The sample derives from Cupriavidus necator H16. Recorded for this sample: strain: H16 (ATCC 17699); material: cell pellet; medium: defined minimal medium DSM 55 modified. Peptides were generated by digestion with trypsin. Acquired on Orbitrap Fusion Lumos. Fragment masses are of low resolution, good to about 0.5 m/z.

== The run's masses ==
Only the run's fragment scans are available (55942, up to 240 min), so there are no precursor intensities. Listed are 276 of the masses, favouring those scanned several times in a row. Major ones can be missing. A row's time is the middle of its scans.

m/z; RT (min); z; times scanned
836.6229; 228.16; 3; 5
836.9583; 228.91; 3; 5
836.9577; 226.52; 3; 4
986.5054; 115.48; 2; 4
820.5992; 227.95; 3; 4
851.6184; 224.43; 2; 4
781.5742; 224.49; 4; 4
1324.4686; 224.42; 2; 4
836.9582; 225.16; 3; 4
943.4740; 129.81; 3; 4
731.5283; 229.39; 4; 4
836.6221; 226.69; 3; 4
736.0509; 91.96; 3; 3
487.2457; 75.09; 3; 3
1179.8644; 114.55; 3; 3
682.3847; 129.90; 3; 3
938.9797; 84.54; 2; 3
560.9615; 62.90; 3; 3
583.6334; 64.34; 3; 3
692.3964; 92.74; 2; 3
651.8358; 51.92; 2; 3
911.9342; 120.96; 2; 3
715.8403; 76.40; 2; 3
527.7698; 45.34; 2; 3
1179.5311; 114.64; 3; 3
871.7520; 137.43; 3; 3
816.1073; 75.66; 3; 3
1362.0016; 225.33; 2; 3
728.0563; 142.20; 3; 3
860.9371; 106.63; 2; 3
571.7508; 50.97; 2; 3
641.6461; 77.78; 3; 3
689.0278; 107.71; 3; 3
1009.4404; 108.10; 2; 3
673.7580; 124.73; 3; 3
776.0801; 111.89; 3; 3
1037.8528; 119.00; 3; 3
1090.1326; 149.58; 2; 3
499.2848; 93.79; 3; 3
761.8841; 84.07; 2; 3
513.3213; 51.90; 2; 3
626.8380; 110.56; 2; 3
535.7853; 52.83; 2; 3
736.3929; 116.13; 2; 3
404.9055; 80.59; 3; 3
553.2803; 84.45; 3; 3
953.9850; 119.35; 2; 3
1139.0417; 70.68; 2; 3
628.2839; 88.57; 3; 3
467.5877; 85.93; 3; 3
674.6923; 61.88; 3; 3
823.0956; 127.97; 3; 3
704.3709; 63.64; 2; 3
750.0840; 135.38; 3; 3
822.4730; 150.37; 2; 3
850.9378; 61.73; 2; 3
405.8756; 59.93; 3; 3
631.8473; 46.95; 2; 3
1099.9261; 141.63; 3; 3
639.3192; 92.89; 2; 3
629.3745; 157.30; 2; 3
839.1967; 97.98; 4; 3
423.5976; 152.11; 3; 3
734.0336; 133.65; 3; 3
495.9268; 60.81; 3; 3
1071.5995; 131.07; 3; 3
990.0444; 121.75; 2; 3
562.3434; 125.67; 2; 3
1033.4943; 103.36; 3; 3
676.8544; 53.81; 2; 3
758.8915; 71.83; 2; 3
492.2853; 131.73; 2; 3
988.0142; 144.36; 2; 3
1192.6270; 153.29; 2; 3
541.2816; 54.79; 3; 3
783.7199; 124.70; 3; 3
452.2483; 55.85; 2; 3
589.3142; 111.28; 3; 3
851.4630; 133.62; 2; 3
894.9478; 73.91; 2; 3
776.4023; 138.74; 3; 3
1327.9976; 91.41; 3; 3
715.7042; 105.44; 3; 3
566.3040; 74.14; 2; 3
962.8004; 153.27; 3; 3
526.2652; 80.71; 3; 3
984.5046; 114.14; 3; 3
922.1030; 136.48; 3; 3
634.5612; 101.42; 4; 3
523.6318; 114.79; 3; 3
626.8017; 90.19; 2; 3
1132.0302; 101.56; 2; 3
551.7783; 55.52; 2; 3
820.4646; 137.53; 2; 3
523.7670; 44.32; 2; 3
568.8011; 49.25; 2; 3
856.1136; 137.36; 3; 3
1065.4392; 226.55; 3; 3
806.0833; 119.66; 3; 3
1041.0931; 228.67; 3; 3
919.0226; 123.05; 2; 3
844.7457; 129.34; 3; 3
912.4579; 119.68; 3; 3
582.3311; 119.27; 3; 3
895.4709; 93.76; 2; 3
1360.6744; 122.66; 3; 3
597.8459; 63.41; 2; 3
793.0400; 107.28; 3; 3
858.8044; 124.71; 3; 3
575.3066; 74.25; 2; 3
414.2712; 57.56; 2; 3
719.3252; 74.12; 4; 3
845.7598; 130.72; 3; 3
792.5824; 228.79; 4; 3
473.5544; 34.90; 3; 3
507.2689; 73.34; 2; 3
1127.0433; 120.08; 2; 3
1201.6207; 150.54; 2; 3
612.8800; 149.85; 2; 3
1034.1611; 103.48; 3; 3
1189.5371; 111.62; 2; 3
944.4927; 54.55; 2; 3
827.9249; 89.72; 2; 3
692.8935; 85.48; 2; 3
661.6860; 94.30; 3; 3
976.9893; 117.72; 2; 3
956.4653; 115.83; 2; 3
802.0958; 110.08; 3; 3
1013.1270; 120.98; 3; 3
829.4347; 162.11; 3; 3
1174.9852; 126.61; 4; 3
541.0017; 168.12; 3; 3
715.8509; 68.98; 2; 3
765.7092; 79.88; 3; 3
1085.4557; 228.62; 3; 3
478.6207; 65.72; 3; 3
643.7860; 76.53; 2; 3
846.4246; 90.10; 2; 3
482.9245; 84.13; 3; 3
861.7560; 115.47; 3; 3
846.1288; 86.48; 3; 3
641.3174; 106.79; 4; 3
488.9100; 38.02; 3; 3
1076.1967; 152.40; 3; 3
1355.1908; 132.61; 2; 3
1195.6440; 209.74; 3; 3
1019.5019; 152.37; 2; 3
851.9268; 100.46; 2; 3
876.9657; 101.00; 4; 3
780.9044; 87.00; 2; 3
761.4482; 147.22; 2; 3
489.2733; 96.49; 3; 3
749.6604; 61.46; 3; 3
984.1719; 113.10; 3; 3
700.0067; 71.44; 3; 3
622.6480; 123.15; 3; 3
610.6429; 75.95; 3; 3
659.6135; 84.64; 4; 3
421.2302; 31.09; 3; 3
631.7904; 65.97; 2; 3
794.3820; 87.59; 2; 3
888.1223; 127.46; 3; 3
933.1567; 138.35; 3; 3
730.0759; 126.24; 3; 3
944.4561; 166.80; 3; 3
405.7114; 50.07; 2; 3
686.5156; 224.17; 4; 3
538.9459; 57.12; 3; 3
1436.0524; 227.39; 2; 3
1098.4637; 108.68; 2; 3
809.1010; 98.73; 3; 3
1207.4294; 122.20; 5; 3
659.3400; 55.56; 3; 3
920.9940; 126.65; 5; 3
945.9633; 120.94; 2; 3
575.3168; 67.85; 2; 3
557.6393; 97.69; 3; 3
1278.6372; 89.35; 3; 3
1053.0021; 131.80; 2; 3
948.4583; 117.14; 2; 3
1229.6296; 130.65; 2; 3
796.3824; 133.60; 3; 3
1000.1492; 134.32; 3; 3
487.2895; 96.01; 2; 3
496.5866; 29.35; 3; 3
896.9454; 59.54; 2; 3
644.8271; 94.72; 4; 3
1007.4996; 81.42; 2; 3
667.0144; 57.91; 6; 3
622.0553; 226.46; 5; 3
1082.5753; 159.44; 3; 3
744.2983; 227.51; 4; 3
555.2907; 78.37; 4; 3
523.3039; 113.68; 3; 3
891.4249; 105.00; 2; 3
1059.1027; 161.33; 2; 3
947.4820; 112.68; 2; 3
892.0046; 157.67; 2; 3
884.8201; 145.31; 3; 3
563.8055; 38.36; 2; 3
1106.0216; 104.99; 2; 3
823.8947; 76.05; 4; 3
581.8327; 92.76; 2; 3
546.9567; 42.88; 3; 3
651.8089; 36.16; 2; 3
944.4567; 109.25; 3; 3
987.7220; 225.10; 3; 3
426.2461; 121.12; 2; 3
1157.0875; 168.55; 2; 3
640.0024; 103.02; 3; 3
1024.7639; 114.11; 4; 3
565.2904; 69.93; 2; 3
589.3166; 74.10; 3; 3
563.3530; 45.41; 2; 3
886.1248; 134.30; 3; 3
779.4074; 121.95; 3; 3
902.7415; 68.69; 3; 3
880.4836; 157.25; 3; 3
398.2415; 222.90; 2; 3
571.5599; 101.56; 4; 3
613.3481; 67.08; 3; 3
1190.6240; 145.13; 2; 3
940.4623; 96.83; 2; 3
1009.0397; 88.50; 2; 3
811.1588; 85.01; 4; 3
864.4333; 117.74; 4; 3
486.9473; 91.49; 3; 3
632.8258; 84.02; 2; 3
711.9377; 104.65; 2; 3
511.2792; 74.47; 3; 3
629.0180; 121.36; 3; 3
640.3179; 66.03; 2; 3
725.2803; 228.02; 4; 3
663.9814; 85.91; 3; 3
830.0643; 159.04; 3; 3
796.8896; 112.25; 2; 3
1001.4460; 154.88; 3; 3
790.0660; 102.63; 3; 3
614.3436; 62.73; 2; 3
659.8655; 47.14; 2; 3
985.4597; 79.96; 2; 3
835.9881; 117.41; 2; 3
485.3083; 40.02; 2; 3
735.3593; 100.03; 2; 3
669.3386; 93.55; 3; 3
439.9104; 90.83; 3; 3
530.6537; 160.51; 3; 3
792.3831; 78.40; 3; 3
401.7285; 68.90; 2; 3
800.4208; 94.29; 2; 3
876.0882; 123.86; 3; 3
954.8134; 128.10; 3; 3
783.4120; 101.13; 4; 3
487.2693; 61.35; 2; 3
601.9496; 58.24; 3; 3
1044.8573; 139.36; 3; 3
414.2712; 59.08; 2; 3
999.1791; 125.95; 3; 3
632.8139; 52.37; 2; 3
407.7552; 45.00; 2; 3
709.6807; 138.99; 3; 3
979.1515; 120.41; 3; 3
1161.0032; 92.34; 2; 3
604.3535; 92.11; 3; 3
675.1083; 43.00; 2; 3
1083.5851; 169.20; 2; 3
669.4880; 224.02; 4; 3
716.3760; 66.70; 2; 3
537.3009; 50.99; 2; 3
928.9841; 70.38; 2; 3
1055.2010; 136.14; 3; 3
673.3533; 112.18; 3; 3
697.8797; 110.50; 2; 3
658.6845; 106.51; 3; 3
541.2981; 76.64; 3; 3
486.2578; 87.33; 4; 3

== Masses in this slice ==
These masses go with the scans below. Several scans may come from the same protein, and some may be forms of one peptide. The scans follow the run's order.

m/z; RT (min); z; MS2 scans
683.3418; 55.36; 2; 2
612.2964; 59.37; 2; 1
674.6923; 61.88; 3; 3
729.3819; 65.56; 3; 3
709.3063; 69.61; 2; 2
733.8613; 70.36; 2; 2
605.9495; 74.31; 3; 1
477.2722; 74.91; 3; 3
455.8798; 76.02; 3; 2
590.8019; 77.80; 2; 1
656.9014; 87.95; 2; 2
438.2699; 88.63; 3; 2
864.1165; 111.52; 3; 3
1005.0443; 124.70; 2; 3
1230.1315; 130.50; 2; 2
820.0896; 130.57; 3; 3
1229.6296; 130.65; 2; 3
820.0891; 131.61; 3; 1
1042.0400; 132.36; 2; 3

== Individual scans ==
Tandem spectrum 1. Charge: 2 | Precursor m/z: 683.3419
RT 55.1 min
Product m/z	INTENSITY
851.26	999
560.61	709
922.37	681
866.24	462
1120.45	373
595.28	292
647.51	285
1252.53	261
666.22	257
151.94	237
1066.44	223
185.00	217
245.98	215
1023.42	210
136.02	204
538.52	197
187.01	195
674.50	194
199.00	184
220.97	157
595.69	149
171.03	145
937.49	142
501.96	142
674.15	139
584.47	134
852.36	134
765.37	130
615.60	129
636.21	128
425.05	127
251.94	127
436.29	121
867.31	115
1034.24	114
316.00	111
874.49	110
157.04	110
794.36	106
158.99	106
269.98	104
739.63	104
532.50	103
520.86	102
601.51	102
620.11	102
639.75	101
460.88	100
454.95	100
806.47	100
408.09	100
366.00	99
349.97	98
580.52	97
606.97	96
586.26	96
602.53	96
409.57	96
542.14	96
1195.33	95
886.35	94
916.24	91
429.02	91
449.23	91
Candidate sequences:
#1 SASPTAGQAGLSYR: 99%
From: Phosphoribosylformylglycinamidine cyclo-ligase (purM, Q0K769)
Fragment matches: immonium Y 136.02, y(1)-H2O 157.04, b(2) 158.99, b(3) 245.98, y(3)-NH3 408.09, y(3) 425.05, y(11)^2+ 560.61, y(5) 595.28, y(13)^2+ 639.75, y(6) 666.22, p-H2O^2+ 674.50, y(7) 794.36, y(8) 851.26, y(8) iso1 852.36, y(9) 922.37, y(10) 1023.42, y(11) 1120.45

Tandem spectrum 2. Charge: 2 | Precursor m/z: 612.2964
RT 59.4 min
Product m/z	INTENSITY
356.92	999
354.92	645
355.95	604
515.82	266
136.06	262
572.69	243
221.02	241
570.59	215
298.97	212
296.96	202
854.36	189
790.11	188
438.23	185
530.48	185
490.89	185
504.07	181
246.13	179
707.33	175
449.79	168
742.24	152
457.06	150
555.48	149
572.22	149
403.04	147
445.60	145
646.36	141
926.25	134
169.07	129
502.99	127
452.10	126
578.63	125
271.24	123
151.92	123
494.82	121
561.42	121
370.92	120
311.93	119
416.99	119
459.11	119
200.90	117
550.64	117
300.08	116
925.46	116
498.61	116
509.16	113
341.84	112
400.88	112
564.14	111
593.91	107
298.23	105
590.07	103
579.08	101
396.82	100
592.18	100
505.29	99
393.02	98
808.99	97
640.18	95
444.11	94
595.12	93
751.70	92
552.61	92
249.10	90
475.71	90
Candidate sequences:
#1 ANLAM[Oxidation]QGFEAR: 65%
From: Cell division protein ftsN (H16_A0160, Q0KFA9), if the peptide is right
Fragment matches: b(2)-NH3 169.07, y(2) 246.13, a(3) 271.24, b(3) 298.97, y(5) 579.08, y(6) 707.33, y(7) 854.36, y(8) 925.46

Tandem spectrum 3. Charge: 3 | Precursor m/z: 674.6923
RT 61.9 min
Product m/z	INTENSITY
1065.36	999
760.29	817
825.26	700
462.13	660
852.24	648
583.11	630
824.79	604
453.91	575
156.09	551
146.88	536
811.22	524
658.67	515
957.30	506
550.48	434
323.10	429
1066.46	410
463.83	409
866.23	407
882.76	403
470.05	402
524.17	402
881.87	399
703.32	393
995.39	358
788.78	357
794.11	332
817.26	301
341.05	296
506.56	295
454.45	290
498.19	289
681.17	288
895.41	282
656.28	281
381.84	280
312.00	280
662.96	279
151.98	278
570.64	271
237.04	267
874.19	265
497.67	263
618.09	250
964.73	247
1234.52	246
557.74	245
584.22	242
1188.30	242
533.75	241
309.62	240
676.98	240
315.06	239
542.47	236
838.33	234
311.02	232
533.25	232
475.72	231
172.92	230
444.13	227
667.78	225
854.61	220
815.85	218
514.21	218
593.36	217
Candidate sequences:
#1 KAGKEPAAVAAAPATANENIAG: 99%
From: 4-hydroxy-3-methylbut-2-enyl diphosphate reductase (ispH, Q0JZ73)
Fragment matches: y(2) 146.88, b(10)^2+ 462.13, b(11)^2+ 498.19, b(5) 514.21, b(12)^2+ 533.75, b(18)^3+ 550.48, b(15)^2+ 667.78, b(16)^2+ 703.32, b(17)^2+ 760.29, b(18)-H2O^2+ 815.85, b(18)^2+ 825.26, b(9) 852.24, b(19)^2+ 881.87, a(10) 895.41, y(10) 957.30, b(12) 1065.36, b(12) iso1 1066.46

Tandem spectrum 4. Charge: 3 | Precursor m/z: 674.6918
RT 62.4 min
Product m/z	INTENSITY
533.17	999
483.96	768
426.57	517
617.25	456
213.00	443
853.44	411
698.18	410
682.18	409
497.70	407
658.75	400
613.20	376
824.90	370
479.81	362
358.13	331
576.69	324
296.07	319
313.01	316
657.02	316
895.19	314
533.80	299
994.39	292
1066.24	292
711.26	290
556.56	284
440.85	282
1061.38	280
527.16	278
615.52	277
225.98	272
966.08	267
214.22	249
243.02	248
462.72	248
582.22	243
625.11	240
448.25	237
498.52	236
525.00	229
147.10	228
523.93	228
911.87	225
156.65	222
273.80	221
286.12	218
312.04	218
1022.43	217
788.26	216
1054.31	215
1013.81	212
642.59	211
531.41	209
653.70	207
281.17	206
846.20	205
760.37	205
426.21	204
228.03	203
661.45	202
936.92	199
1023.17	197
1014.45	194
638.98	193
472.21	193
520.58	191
The same precursor as scan 3. Recurring here: that scan's b(11)^2+, b(17)^2+, b(18)^2+ and y(2).
Candidate sequences:
#1 KAGKEPAAVAAAPATANENIAG: 99%
From: 4-hydroxy-3-methylbut-2-enyl diphosphate reductase (ispH, Q0JZ73)
Fragment matches: y(2) 147.10, b(9)^2+ 426.57, b(11)^2+ 497.70, b(12)^2+ 533.17, y(6) or b(14)^2+ 617.25, b(15)-H2O^2+ 658.75, b(7) 682.18, b(17)^2+ 760.37, b(18)^2+ 824.90, y(20)^2+ 911.87, b(11) 994.39

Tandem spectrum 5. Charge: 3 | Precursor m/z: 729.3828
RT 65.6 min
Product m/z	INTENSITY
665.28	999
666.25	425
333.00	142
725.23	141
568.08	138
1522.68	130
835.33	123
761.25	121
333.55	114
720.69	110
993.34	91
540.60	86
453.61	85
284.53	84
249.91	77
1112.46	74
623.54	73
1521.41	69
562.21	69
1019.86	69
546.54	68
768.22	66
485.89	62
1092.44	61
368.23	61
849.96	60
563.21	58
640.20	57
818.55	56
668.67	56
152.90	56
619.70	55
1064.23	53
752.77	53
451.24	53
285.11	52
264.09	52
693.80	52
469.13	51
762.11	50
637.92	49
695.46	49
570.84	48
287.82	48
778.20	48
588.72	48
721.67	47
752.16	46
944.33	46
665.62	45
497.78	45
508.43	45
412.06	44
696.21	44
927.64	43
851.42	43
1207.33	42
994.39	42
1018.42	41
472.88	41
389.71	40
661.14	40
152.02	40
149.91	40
Candidate sequences:
#1 SAPRPSEPGNVTSQLPPPAQR: 99%
From: Cell division protein ftsN (H16_A0160, Q0KFA9)
Fragment matches: y(2)^2+ 152.02, y(5)^2+ 284.53, y(6)^2+ 333.00, y(7)^2+ 389.71, b(4) 412.06, y(8)^2+ 453.61, y(5) 568.08, y(6) 665.28, b(7) 725.23, b(15)^2+ 761.25, y(7) 778.20, b(10) or y(9) 993.34, b(11) 1092.44

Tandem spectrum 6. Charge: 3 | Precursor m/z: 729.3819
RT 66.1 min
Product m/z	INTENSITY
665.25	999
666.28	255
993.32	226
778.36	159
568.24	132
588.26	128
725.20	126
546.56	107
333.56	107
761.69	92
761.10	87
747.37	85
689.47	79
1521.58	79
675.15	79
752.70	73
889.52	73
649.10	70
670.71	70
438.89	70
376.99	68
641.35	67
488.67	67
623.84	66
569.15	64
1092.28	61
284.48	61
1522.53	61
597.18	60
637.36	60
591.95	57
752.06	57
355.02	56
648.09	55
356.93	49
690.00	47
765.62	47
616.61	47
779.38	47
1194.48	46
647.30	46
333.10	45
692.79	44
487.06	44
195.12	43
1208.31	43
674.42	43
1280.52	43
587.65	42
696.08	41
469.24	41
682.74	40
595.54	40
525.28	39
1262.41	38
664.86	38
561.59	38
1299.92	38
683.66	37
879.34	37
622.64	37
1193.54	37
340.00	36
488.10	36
The same precursor as scan 5. Shared peaks include scan 5's b(7), b(11), b(15)^2+, y(5), y(6) and y(7).
Candidate sequences:
#1 SAPRPSEPGNVTSQLPPPAQR: 99%
From: Cell division protein ftsN (H16_A0160, Q0KFA9)
Fragment matches: y(6)^2+ 333.56, b(11)^2+ 546.56, y(5) 568.24, y(5) iso1 569.15, b(12)-H2O^2+ or y(11)-H2O^2+ 588.26, y(6)-H2O 647.30, y(6) 665.25, y(6) iso1 666.28, y(13)^2+ 682.74, b(7) 725.20, b(15)^2+ 761.69, y(7) 778.36, y(7) iso1 779.38, b(9) 879.34, b(10) or y(9) 993.32, b(11) 1092.28, b(13) 1280.52, b(15) 1521.58, b(15) iso1 1522.53

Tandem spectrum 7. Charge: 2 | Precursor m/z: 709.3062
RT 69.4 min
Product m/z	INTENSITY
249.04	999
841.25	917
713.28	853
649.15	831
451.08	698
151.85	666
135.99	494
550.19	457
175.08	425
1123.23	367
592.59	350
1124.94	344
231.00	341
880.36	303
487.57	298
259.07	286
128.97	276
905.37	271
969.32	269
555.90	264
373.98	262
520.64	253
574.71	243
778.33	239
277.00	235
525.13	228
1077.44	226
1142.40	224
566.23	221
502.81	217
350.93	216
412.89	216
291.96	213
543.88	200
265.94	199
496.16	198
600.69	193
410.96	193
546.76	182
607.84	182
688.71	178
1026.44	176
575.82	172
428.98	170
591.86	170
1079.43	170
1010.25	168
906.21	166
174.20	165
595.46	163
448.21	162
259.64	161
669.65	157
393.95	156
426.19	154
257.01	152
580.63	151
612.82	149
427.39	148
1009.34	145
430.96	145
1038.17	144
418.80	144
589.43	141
Candidate sequences:
#1 EFDGQQYVM[Oxidation]ER: 99%
From: CoA transferase subunit A (H16_A1331, Q0KC00)
Fragment matches: immonium Y 135.99, y(1) 175.08, a(2) 249.04, b(2)-H2O 259.07, b(2) 277.00, b(3)-H2O 373.98, b(4)-H2O 430.96, y(3) 451.08, y(4) 550.19, y(5) 713.28, y(6) 841.25, y(7) 969.32, y(8)-NH3 1009.34, y(8) 1026.44

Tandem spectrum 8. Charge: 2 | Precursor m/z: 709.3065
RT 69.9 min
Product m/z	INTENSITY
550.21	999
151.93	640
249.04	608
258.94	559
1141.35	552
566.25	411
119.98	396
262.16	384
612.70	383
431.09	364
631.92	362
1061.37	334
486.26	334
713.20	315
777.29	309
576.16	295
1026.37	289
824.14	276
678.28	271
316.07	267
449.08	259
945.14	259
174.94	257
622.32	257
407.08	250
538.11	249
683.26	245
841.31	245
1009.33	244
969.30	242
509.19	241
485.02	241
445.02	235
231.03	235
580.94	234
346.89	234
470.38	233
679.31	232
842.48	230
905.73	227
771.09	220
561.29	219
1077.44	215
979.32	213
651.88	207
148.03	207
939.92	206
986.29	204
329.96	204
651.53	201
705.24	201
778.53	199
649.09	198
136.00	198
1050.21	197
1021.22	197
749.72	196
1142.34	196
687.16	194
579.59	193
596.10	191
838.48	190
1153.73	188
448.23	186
Same precursor as scan 7. Recurring here: scan 7's y(1), y(4), y(5), y(6), y(7) and y(8).
Candidate sequences:
#1 EFDGQQYVM[Oxidation]ER: 99%
From: CoA transferase subunit A (H16_A1331, Q0KC00)
Fragment matches: immonium F 119.98, immonium Y 136.00, y(1) 174.94, a(2) 249.04, b(2)-H2O 258.94, b(4)-H2O 431.09, b(4) 449.08, y(4) 550.21, b(6)-H2O 687.16, b(6) 705.24, y(5) 713.20, y(6) 841.31, y(7) 969.30, y(8)-NH3 1009.33, y(8) 1026.37, y(9) 1141.35, y(9) iso1 1142.34

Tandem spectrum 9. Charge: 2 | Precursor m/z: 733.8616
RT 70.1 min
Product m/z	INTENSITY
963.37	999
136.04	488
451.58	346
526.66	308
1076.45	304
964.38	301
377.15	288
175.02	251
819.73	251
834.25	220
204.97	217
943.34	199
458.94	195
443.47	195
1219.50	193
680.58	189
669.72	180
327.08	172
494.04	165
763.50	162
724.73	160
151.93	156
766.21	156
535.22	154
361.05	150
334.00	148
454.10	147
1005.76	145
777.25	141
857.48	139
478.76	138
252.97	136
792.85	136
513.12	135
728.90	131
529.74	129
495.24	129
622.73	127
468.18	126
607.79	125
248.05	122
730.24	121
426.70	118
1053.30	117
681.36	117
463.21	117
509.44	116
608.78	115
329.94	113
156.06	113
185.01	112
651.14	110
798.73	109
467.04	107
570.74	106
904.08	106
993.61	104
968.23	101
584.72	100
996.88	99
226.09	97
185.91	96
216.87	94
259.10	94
Candidate sequences:
#1 SVM[Oxidation]GIEGSEALTTR: 99%
From: 23S rRNA (uracil(1939)-C(5))-methyltransferase RlmD (rlmD, Q0K956)
Fragment matches: y(1) 175.02, y(2)-NH3 259.10, b(3) 334.00, y(3) 377.15, p-H2O^2+ 724.73, b(8) or y(7) 777.25, y(8) 834.25, y(9) 963.37, y(9) iso1 964.38, y(10) 1076.45

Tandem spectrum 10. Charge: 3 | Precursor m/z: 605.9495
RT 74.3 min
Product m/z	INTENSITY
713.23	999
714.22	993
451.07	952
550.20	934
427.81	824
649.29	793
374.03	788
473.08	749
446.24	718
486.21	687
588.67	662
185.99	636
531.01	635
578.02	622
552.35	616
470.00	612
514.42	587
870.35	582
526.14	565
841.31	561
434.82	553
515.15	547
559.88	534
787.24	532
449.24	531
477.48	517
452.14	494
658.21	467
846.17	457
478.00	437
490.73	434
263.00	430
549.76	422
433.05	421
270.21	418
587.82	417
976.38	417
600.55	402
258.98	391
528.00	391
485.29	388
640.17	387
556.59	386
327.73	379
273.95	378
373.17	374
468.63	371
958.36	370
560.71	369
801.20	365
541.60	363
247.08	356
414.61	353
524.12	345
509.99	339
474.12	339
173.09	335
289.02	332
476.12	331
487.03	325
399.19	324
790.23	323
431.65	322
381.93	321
Against scan 8, this peptide measures about 398.23 Da heavier. Recurring here: that scan's y(4), y(5) and y(6).
Candidate sequences:
#1 EIREFDGQQYVM[Oxidation]ER: 99%
From: CoA transferase subunit A (H16_A1331, Q0KC00)
Fragment matches: b(3) 399.19, y(3) 451.07, y(7)^2+ 485.29, y(4) 550.20, b(9)^2+ 552.35, y(5) 713.23, y(12)^2+ 787.24, b(6) 790.23, y(6) 841.31

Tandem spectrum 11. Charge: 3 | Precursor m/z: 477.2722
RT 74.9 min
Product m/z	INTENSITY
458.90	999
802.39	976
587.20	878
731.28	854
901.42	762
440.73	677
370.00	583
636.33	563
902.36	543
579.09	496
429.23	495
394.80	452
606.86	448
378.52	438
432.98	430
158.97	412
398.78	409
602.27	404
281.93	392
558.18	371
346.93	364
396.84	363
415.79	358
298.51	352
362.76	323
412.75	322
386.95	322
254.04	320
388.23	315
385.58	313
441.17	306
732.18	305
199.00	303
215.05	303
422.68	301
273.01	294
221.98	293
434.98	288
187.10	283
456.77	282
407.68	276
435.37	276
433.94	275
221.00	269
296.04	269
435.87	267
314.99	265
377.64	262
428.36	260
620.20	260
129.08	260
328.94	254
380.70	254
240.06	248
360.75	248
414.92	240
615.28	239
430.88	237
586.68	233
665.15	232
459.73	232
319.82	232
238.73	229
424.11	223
Candidate sequences:
#1 TGVGTIVAEGKEIR: 99%
From: CoA transferase subunit A (H16_A1331, Q0KC00)
Fragment matches: b(2) 158.97, b(3)-H2O 240.06, b(4) 314.99, b(9)^2+ 414.92, y(10)^2+ 558.18, y(11)^2+ 587.20, y(5) 602.27, y(12)^2+ 636.33, y(13)^2+ 665.15, y(6) 731.28, y(6) iso1 732.18, y(7) 802.39, y(8) 901.42, y(8) iso1 902.36

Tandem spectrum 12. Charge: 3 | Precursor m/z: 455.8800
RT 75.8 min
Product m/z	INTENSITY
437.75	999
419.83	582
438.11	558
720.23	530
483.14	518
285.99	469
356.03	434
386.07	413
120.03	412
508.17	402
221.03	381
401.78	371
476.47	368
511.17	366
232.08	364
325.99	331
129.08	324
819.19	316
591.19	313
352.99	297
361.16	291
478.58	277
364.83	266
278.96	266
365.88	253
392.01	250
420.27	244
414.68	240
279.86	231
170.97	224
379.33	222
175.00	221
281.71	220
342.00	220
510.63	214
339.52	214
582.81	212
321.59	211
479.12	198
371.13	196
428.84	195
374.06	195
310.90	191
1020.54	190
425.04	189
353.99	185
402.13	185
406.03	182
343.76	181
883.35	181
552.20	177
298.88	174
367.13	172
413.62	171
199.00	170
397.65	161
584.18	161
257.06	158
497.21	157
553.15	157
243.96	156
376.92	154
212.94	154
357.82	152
Candidate sequences:
#1 PTFHVEM[Oxidation]FEGR: 99%
From: Tautomerase (H16_A2763, Q0K829)
Fragment matches: immonium F 120.03, a(2) 170.97, y(1) 175.00, b(2) 199.00, y(2) 232.08, b(6)^2+ 356.03, y(3) 361.16, b(4) 483.14, y(4) 508.17, y(8)^2+ 511.17, y(9)^2+ 584.18, y(7) 883.35, y(8) 1020.54

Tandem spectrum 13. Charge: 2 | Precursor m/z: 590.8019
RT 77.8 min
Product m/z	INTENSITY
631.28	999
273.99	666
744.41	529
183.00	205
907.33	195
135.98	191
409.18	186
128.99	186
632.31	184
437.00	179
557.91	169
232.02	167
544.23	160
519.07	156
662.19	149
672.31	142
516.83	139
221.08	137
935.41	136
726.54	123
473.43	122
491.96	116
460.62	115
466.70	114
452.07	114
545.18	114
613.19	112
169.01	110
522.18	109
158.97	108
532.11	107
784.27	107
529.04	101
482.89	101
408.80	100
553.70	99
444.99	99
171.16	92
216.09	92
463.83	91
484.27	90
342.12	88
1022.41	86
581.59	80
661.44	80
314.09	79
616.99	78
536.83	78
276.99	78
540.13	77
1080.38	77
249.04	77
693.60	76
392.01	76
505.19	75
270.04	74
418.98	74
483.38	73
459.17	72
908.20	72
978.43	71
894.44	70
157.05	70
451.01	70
Candidate sequences:
#1 TGDYISQAIGR: 99%
From: hydroxymethylglutaryl-CoA lyase (H16_A0186, Q0KF83)
Fragment matches: immonium Y 135.98, y(1)-H2O 157.05, b(2) 158.97, y(2) 232.02, b(3) 273.99, b(4)-H2O 418.98, b(4) 437.00, a(5) 522.18, b(5)-H2O 532.11, y(10)^2+ 540.13, y(5) 544.23, y(6) 631.28, y(6) iso1 632.31, y(7) 744.41, y(8) 907.33, y(8) iso1 908.20, a(10) 978.43, y(9) 1022.41

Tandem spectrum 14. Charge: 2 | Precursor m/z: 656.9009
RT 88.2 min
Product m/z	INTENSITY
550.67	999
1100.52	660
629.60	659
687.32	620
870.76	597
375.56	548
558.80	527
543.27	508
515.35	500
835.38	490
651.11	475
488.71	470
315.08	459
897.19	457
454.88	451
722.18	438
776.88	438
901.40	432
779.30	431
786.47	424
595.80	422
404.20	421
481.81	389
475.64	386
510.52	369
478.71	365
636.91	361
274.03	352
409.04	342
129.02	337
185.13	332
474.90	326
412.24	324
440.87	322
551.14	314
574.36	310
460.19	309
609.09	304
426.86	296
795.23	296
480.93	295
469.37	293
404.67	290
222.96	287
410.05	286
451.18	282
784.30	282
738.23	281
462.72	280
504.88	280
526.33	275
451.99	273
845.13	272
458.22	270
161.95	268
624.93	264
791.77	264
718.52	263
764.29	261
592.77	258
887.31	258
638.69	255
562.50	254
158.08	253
Candidate sequences:
#1 VLAQDVTAVLKR: 98%
From: Phosphoribosylformylglycinamidine cyclo-ligase (purM, Q0K769)
Fragment matches: y(1)-NH3 158.08, a(2) 185.13, b(4) 412.24, y(8)^2+ 451.18, y(4) or y(9)^2+ 515.35, y(10)^2+ 550.67, y(6) 687.32, y(7) 786.47, y(8) 901.40, y(10) 1100.52

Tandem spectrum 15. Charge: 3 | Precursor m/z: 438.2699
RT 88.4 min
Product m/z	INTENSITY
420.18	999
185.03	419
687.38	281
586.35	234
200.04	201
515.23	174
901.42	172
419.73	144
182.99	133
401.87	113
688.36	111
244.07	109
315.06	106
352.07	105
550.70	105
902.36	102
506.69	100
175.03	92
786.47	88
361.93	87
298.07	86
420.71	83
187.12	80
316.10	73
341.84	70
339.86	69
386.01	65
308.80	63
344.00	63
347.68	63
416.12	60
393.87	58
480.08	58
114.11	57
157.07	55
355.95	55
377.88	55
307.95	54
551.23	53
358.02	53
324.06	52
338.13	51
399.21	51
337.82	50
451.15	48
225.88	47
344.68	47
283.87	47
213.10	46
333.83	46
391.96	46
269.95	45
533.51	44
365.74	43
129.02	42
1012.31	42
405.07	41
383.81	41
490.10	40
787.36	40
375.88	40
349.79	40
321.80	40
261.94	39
Same neutral mass as scan 14, in a different charge state and at about the same time. The peaks in common include scan 14's y(6), y(7), y(8), y(8)^2+ and y(10)^2+.
Candidate sequences:
#1 VLAQDVTAVLKR: 99%
From: Phosphoribosylformylglycinamidine cyclo-ligase (purM, Q0K769)
Fragment matches: y(1)-H2O 157.07, y(1) 175.03, a(2) 185.03, b(2) 213.10, y(7)^2+ 393.87, y(8)^2+ 451.15, y(9)-NH3^2+ or y(9)-H2O^2+ 506.69, y(4) or y(9)^2+ 515.23, y(10)^2+ 550.70, y(5) 586.35, y(6) 687.38, y(6) iso1 688.36, y(7) 786.47, y(7) iso1 787.36, y(8) 901.42, y(8) iso1 902.36

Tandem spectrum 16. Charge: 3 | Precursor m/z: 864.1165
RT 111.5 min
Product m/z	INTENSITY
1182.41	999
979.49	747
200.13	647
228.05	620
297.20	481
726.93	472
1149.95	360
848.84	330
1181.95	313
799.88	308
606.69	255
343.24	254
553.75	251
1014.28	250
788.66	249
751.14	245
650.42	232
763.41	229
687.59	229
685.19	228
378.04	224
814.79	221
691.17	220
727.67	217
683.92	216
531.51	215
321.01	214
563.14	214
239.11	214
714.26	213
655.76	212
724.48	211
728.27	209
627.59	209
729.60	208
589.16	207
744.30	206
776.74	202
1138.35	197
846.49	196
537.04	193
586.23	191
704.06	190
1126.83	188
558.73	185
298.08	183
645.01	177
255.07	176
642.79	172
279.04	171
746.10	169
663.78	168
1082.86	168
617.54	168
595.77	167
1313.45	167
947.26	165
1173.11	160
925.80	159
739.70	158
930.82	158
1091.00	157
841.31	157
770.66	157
Candidate sequences:
#1 NISFTAPYM[Oxidation]TNHQIVIVGASSPVK: 90%
From: ABC-type transporter, periplasmic component: PAAT family (H16_A3310, Q0K6J2)
Fragment matches: a(2) 200.13, b(2) 228.05, b(3)-H2O 297.20, y(3) 343.24, b(5) 563.14, b(7)-NH3 714.26, y(8) 744.30, y(22)^3+ 788.66, y(16)^2+ 848.84, y(17)^2+ 930.82, y(18)^2+ 979.49, b(22)^2+ or y(22)-H2O^2+ 1173.11, y(22)^2+ 1182.41

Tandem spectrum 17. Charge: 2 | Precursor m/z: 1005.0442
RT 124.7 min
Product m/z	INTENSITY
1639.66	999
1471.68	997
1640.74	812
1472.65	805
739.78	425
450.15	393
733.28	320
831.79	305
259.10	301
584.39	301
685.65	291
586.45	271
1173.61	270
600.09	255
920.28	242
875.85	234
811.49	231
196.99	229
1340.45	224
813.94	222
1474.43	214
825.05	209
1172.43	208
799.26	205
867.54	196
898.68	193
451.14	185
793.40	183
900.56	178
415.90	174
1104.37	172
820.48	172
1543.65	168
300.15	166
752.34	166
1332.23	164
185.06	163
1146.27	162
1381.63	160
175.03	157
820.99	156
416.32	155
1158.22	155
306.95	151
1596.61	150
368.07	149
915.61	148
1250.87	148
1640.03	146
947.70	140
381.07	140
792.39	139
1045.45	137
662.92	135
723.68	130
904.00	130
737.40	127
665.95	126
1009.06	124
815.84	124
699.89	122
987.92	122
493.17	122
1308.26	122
Candidate sequences:
#1 IGAQPAPTTPEQFAALIQR: 90%
From: Probable extra-cytoplasmic solute receptor (H16_A2772, Q0K820)
Fragment matches: y(1) 175.03, y(3) 415.90, b(5)-NH3 450.15, y(5) 600.09, y(15)^2+ 820.48, b(11)-H2O 1045.45, y(10) 1172.43, y(13) 1471.68, y(13) iso1 1472.65, y(15) 1639.66

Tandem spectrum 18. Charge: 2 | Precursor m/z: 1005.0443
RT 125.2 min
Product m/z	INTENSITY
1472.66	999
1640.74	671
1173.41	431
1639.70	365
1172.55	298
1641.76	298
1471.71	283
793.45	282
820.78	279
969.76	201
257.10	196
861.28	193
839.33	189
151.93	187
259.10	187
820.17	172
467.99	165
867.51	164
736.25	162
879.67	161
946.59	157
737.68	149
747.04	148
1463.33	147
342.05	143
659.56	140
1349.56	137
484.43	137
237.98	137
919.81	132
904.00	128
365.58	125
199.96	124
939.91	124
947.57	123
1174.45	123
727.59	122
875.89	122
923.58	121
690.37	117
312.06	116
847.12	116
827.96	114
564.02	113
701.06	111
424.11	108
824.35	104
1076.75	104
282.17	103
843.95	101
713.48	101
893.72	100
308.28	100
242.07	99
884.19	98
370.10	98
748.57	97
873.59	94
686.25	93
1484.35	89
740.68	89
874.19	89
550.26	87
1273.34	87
Same precursor as scan 17. Shared peaks include scan 17's y(10), y(13) and y(15).
Candidate sequences:
#1 IGAQPAPTTPEQFAALIQR: 90%
From: Probable extra-cytoplasmic solute receptor (H16_A2772, Q0K820)
Fragment matches: b(3) 242.07, a(4) 342.05, b(4) 370.10, b(8) 736.25, y(8) 946.59, y(10) 1172.55, b(12)-H2O 1173.41, y(13) 1471.71, y(15) 1639.70

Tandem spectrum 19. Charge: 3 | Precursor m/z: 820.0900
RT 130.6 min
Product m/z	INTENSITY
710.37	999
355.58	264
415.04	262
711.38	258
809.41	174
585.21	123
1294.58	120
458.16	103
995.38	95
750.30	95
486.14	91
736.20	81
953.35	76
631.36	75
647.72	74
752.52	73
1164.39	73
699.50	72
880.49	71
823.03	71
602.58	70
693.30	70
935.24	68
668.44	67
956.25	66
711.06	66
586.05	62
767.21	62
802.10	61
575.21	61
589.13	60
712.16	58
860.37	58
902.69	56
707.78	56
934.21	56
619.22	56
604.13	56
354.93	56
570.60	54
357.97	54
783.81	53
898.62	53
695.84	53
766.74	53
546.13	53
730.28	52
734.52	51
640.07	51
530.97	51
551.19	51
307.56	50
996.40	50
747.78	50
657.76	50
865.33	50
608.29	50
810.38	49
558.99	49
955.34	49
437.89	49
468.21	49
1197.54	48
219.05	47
Candidate sequences:
#1 STESAM[Oxidation]FLAPIPTTDAVPPVIER: 90%
From: Hydrogenase expression/formation protein HoxO (hoxO, P31910)
Fragment matches: y(6)^2+ 355.58, b(5)-H2O 458.16, b(12)^2+ 631.36, y(12)^2+ 647.72, y(6)-NH3 693.30, y(6) 710.37, y(7) 809.41, y(7) iso1 810.38, b(8)-H2O 865.33, y(8) 880.49, y(9) 995.38, y(9) iso1 996.40, b(11) 1164.39, y(11) 1197.54, y(12) 1294.58

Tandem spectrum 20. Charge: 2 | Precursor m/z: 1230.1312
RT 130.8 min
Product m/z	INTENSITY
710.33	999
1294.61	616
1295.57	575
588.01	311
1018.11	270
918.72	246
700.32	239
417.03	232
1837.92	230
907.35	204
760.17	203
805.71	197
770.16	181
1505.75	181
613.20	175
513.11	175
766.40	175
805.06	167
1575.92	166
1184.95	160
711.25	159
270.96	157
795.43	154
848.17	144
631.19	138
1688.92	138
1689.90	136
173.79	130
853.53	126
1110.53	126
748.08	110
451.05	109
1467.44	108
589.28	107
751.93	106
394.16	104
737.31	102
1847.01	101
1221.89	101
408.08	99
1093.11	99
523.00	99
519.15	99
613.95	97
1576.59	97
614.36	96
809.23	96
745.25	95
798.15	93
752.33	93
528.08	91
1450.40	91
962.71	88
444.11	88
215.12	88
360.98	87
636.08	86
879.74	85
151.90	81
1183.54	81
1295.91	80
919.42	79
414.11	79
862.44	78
Candidate sequences:
#1 STESAM[Oxidation]FLAPIPTTDAVPPVIER picked at isotope +1: 80%
From: Hydrogenase expression/formation protein HoxO (hoxO, P31910), if the peptide is right
Fragment matches: y(3) 417.03, y(5) 613.20, y(6) 710.33, y(6) iso1 711.25, b(7)-H2O 752.33, b(7) 770.16, y(7) 809.23, y(8)-H2O 862.44, y(17)^2+ 918.72, y(12) 1294.61, y(12) iso1 1295.57, y(15) 1575.92, y(16) 1688.92, y(16) iso1 1689.90

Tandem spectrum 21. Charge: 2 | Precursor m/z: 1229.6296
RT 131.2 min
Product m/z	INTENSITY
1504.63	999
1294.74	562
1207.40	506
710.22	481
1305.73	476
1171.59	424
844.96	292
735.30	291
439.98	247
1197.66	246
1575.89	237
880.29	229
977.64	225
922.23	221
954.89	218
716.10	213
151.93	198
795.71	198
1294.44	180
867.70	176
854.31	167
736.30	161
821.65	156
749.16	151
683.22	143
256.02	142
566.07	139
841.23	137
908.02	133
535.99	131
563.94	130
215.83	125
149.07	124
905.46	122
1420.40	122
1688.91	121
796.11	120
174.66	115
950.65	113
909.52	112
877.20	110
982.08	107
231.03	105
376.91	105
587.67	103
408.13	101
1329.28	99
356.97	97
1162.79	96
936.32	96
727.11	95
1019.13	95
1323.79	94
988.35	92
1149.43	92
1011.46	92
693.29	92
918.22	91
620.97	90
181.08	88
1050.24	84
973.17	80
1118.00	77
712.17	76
The same neutral mass as scan 19, in a different charge state. The peaks in common include scan 19's y(6), y(8), y(11) and y(12).
Candidate sequences:
#1 STESAM[Oxidation]FLAPIPTTDAVPPVIER: 90%
From: Hydrogenase expression/formation protein HoxO (hoxO, P31910)
Fragment matches: y(6)-NH3 693.29, y(6) 710.22, y(16)^2+ 844.96, y(8) 880.29, b(9)-H2O 936.32, y(11) 1197.66, y(12) 1294.74, y(14) 1504.63, y(15) 1575.89, y(16) 1688.91

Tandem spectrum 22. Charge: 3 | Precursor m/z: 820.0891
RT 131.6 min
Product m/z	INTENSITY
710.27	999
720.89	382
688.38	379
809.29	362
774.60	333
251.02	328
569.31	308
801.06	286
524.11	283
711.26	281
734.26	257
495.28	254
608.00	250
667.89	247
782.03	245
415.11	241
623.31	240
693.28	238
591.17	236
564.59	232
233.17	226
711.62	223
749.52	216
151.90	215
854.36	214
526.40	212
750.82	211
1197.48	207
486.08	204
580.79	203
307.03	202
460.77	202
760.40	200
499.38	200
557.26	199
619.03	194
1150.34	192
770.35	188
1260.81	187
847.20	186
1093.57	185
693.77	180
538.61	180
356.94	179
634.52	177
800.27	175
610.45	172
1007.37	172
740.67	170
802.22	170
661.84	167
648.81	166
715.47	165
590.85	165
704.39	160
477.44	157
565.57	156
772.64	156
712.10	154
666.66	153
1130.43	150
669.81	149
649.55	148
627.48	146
Same precursor as scan 19. Recurring here: that scan's y(6), y(7) and y(11).
Candidate sequences:
#1 STESAM[Oxidation]FLAPIPTTDAVPPVIER: 90%
From: Hydrogenase expression/formation protein HoxO (hoxO, P31910)
Fragment matches: y(5)^2+ 307.03, b(6) 623.31, y(6)-NH3 693.28, y(13)^2+ 704.39, y(6) 710.27, y(6) iso1 711.26, b(7) 770.35, y(7) 809.29, y(11) 1197.48

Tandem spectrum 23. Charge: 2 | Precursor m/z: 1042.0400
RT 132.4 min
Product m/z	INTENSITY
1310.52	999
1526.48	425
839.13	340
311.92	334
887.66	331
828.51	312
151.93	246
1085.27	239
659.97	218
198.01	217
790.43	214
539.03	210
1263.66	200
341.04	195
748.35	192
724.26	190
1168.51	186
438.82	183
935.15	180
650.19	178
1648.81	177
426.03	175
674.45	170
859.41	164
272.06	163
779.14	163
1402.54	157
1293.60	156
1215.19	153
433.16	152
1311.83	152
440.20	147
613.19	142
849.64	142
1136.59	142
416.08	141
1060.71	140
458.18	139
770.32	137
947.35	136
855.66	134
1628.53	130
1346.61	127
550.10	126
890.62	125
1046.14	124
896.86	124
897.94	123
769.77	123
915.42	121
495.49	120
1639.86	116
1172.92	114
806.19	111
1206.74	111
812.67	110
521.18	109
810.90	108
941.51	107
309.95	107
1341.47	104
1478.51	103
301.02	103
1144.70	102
Candidate sequences:
#1 VTSGVLTDPQGLTLYTFDR: 90%
From: Lipoprotein (E6A55_17595, A0AAE5ZG54)
Fragment matches: y(2)-H2O 272.06, a(5) 416.08, b(5)-H2O 426.03, b(6)-H2O 539.03, y(7) 915.42, y(9) 1085.27, b(12) 1168.51, y(11) 1310.52, y(13) 1526.48, y(14) 1639.86

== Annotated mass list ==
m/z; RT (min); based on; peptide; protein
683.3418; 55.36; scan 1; SASPTAGQAGLSYR; purM
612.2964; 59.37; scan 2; ANLAM[Oxidation]QGFEAR (uncertain); Cell division protein ftsN (Q0KFA9), if the peptide is right
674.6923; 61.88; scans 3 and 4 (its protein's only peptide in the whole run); KAGKEPAAVAAAPATANENIAG; ispH (rests on one peptide)
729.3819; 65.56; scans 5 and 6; SAPRPSEPGNVTSQLPPPAQR; Cell division protein ftsN (Q0KFA9)
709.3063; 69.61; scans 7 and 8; EFDGQQYVM[Oxidation]ER; CoA transferase subunit A (Q0KC00)
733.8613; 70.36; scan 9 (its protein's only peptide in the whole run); SVM[Oxidation]GIEGSEALTTR; rlmD (rests on one peptide)
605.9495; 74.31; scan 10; EIREFDGQQYVM[Oxidation]ER; CoA transferase subunit A (Q0KC00)
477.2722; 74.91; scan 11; TGVGTIVAEGKEIR; CoA transferase subunit A (Q0KC00)
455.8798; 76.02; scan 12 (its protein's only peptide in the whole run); PTFHVEM[Oxidation]FEGR; Tautomerase (Q0K829) (rests on one peptide)
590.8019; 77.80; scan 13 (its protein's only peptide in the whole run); TGDYISQAIGR; hydroxymethylglutaryl-CoA lyase (Q0KF83) (rests on one peptide)
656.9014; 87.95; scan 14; VLAQDVTAVLKR; purM
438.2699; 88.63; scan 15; VLAQDVTAVLKR; purM
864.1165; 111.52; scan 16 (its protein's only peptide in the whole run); NISFTAPYM[Oxidation]TNHQIVIVGASSPVK; ABC-type transporter, periplasmic component: PAAT family (Q0K6J2) (rests on one peptide)
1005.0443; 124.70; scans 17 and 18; IGAQPAPTTPEQFAALIQR; Probable extra-cytoplasmic solute receptor (Q0K820)
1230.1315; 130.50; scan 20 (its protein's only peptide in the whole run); STESAM[Oxidation]FLAPIPTTDAVPPVIER picked at isotope +1 (uncertain); hoxO, if the peptide is right (rests on one peptide)
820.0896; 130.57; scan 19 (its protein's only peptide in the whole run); STESAM[Oxidation]FLAPIPTTDAVPPVIER; hoxO (rests on one peptide)
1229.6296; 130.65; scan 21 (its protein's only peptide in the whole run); STESAM[Oxidation]FLAPIPTTDAVPPVIER; hoxO (rests on one peptide)
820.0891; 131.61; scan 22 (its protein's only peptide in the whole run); STESAM[Oxidation]FLAPIPTTDAVPPVIER; hoxO (rests on one peptide)
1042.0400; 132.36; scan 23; VTSGVLTDPQGLTLYTFDR; Lipoprotein (A0AAE5ZG54)

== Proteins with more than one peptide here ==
- Scans 1, 14 and 15: 2 peptides of Phosphoribosylformylglycinamidine cyclo-ligase (purM, Q0K769). These scans cover residues 2-15 and 264-275 of its 350 residues.
- Scans 7, 8, 10 and 11: 3 peptides of CoA transferase subunit A (H16_A1331, Q0KC00). These scans cover residues 122-146 of its 233 residues.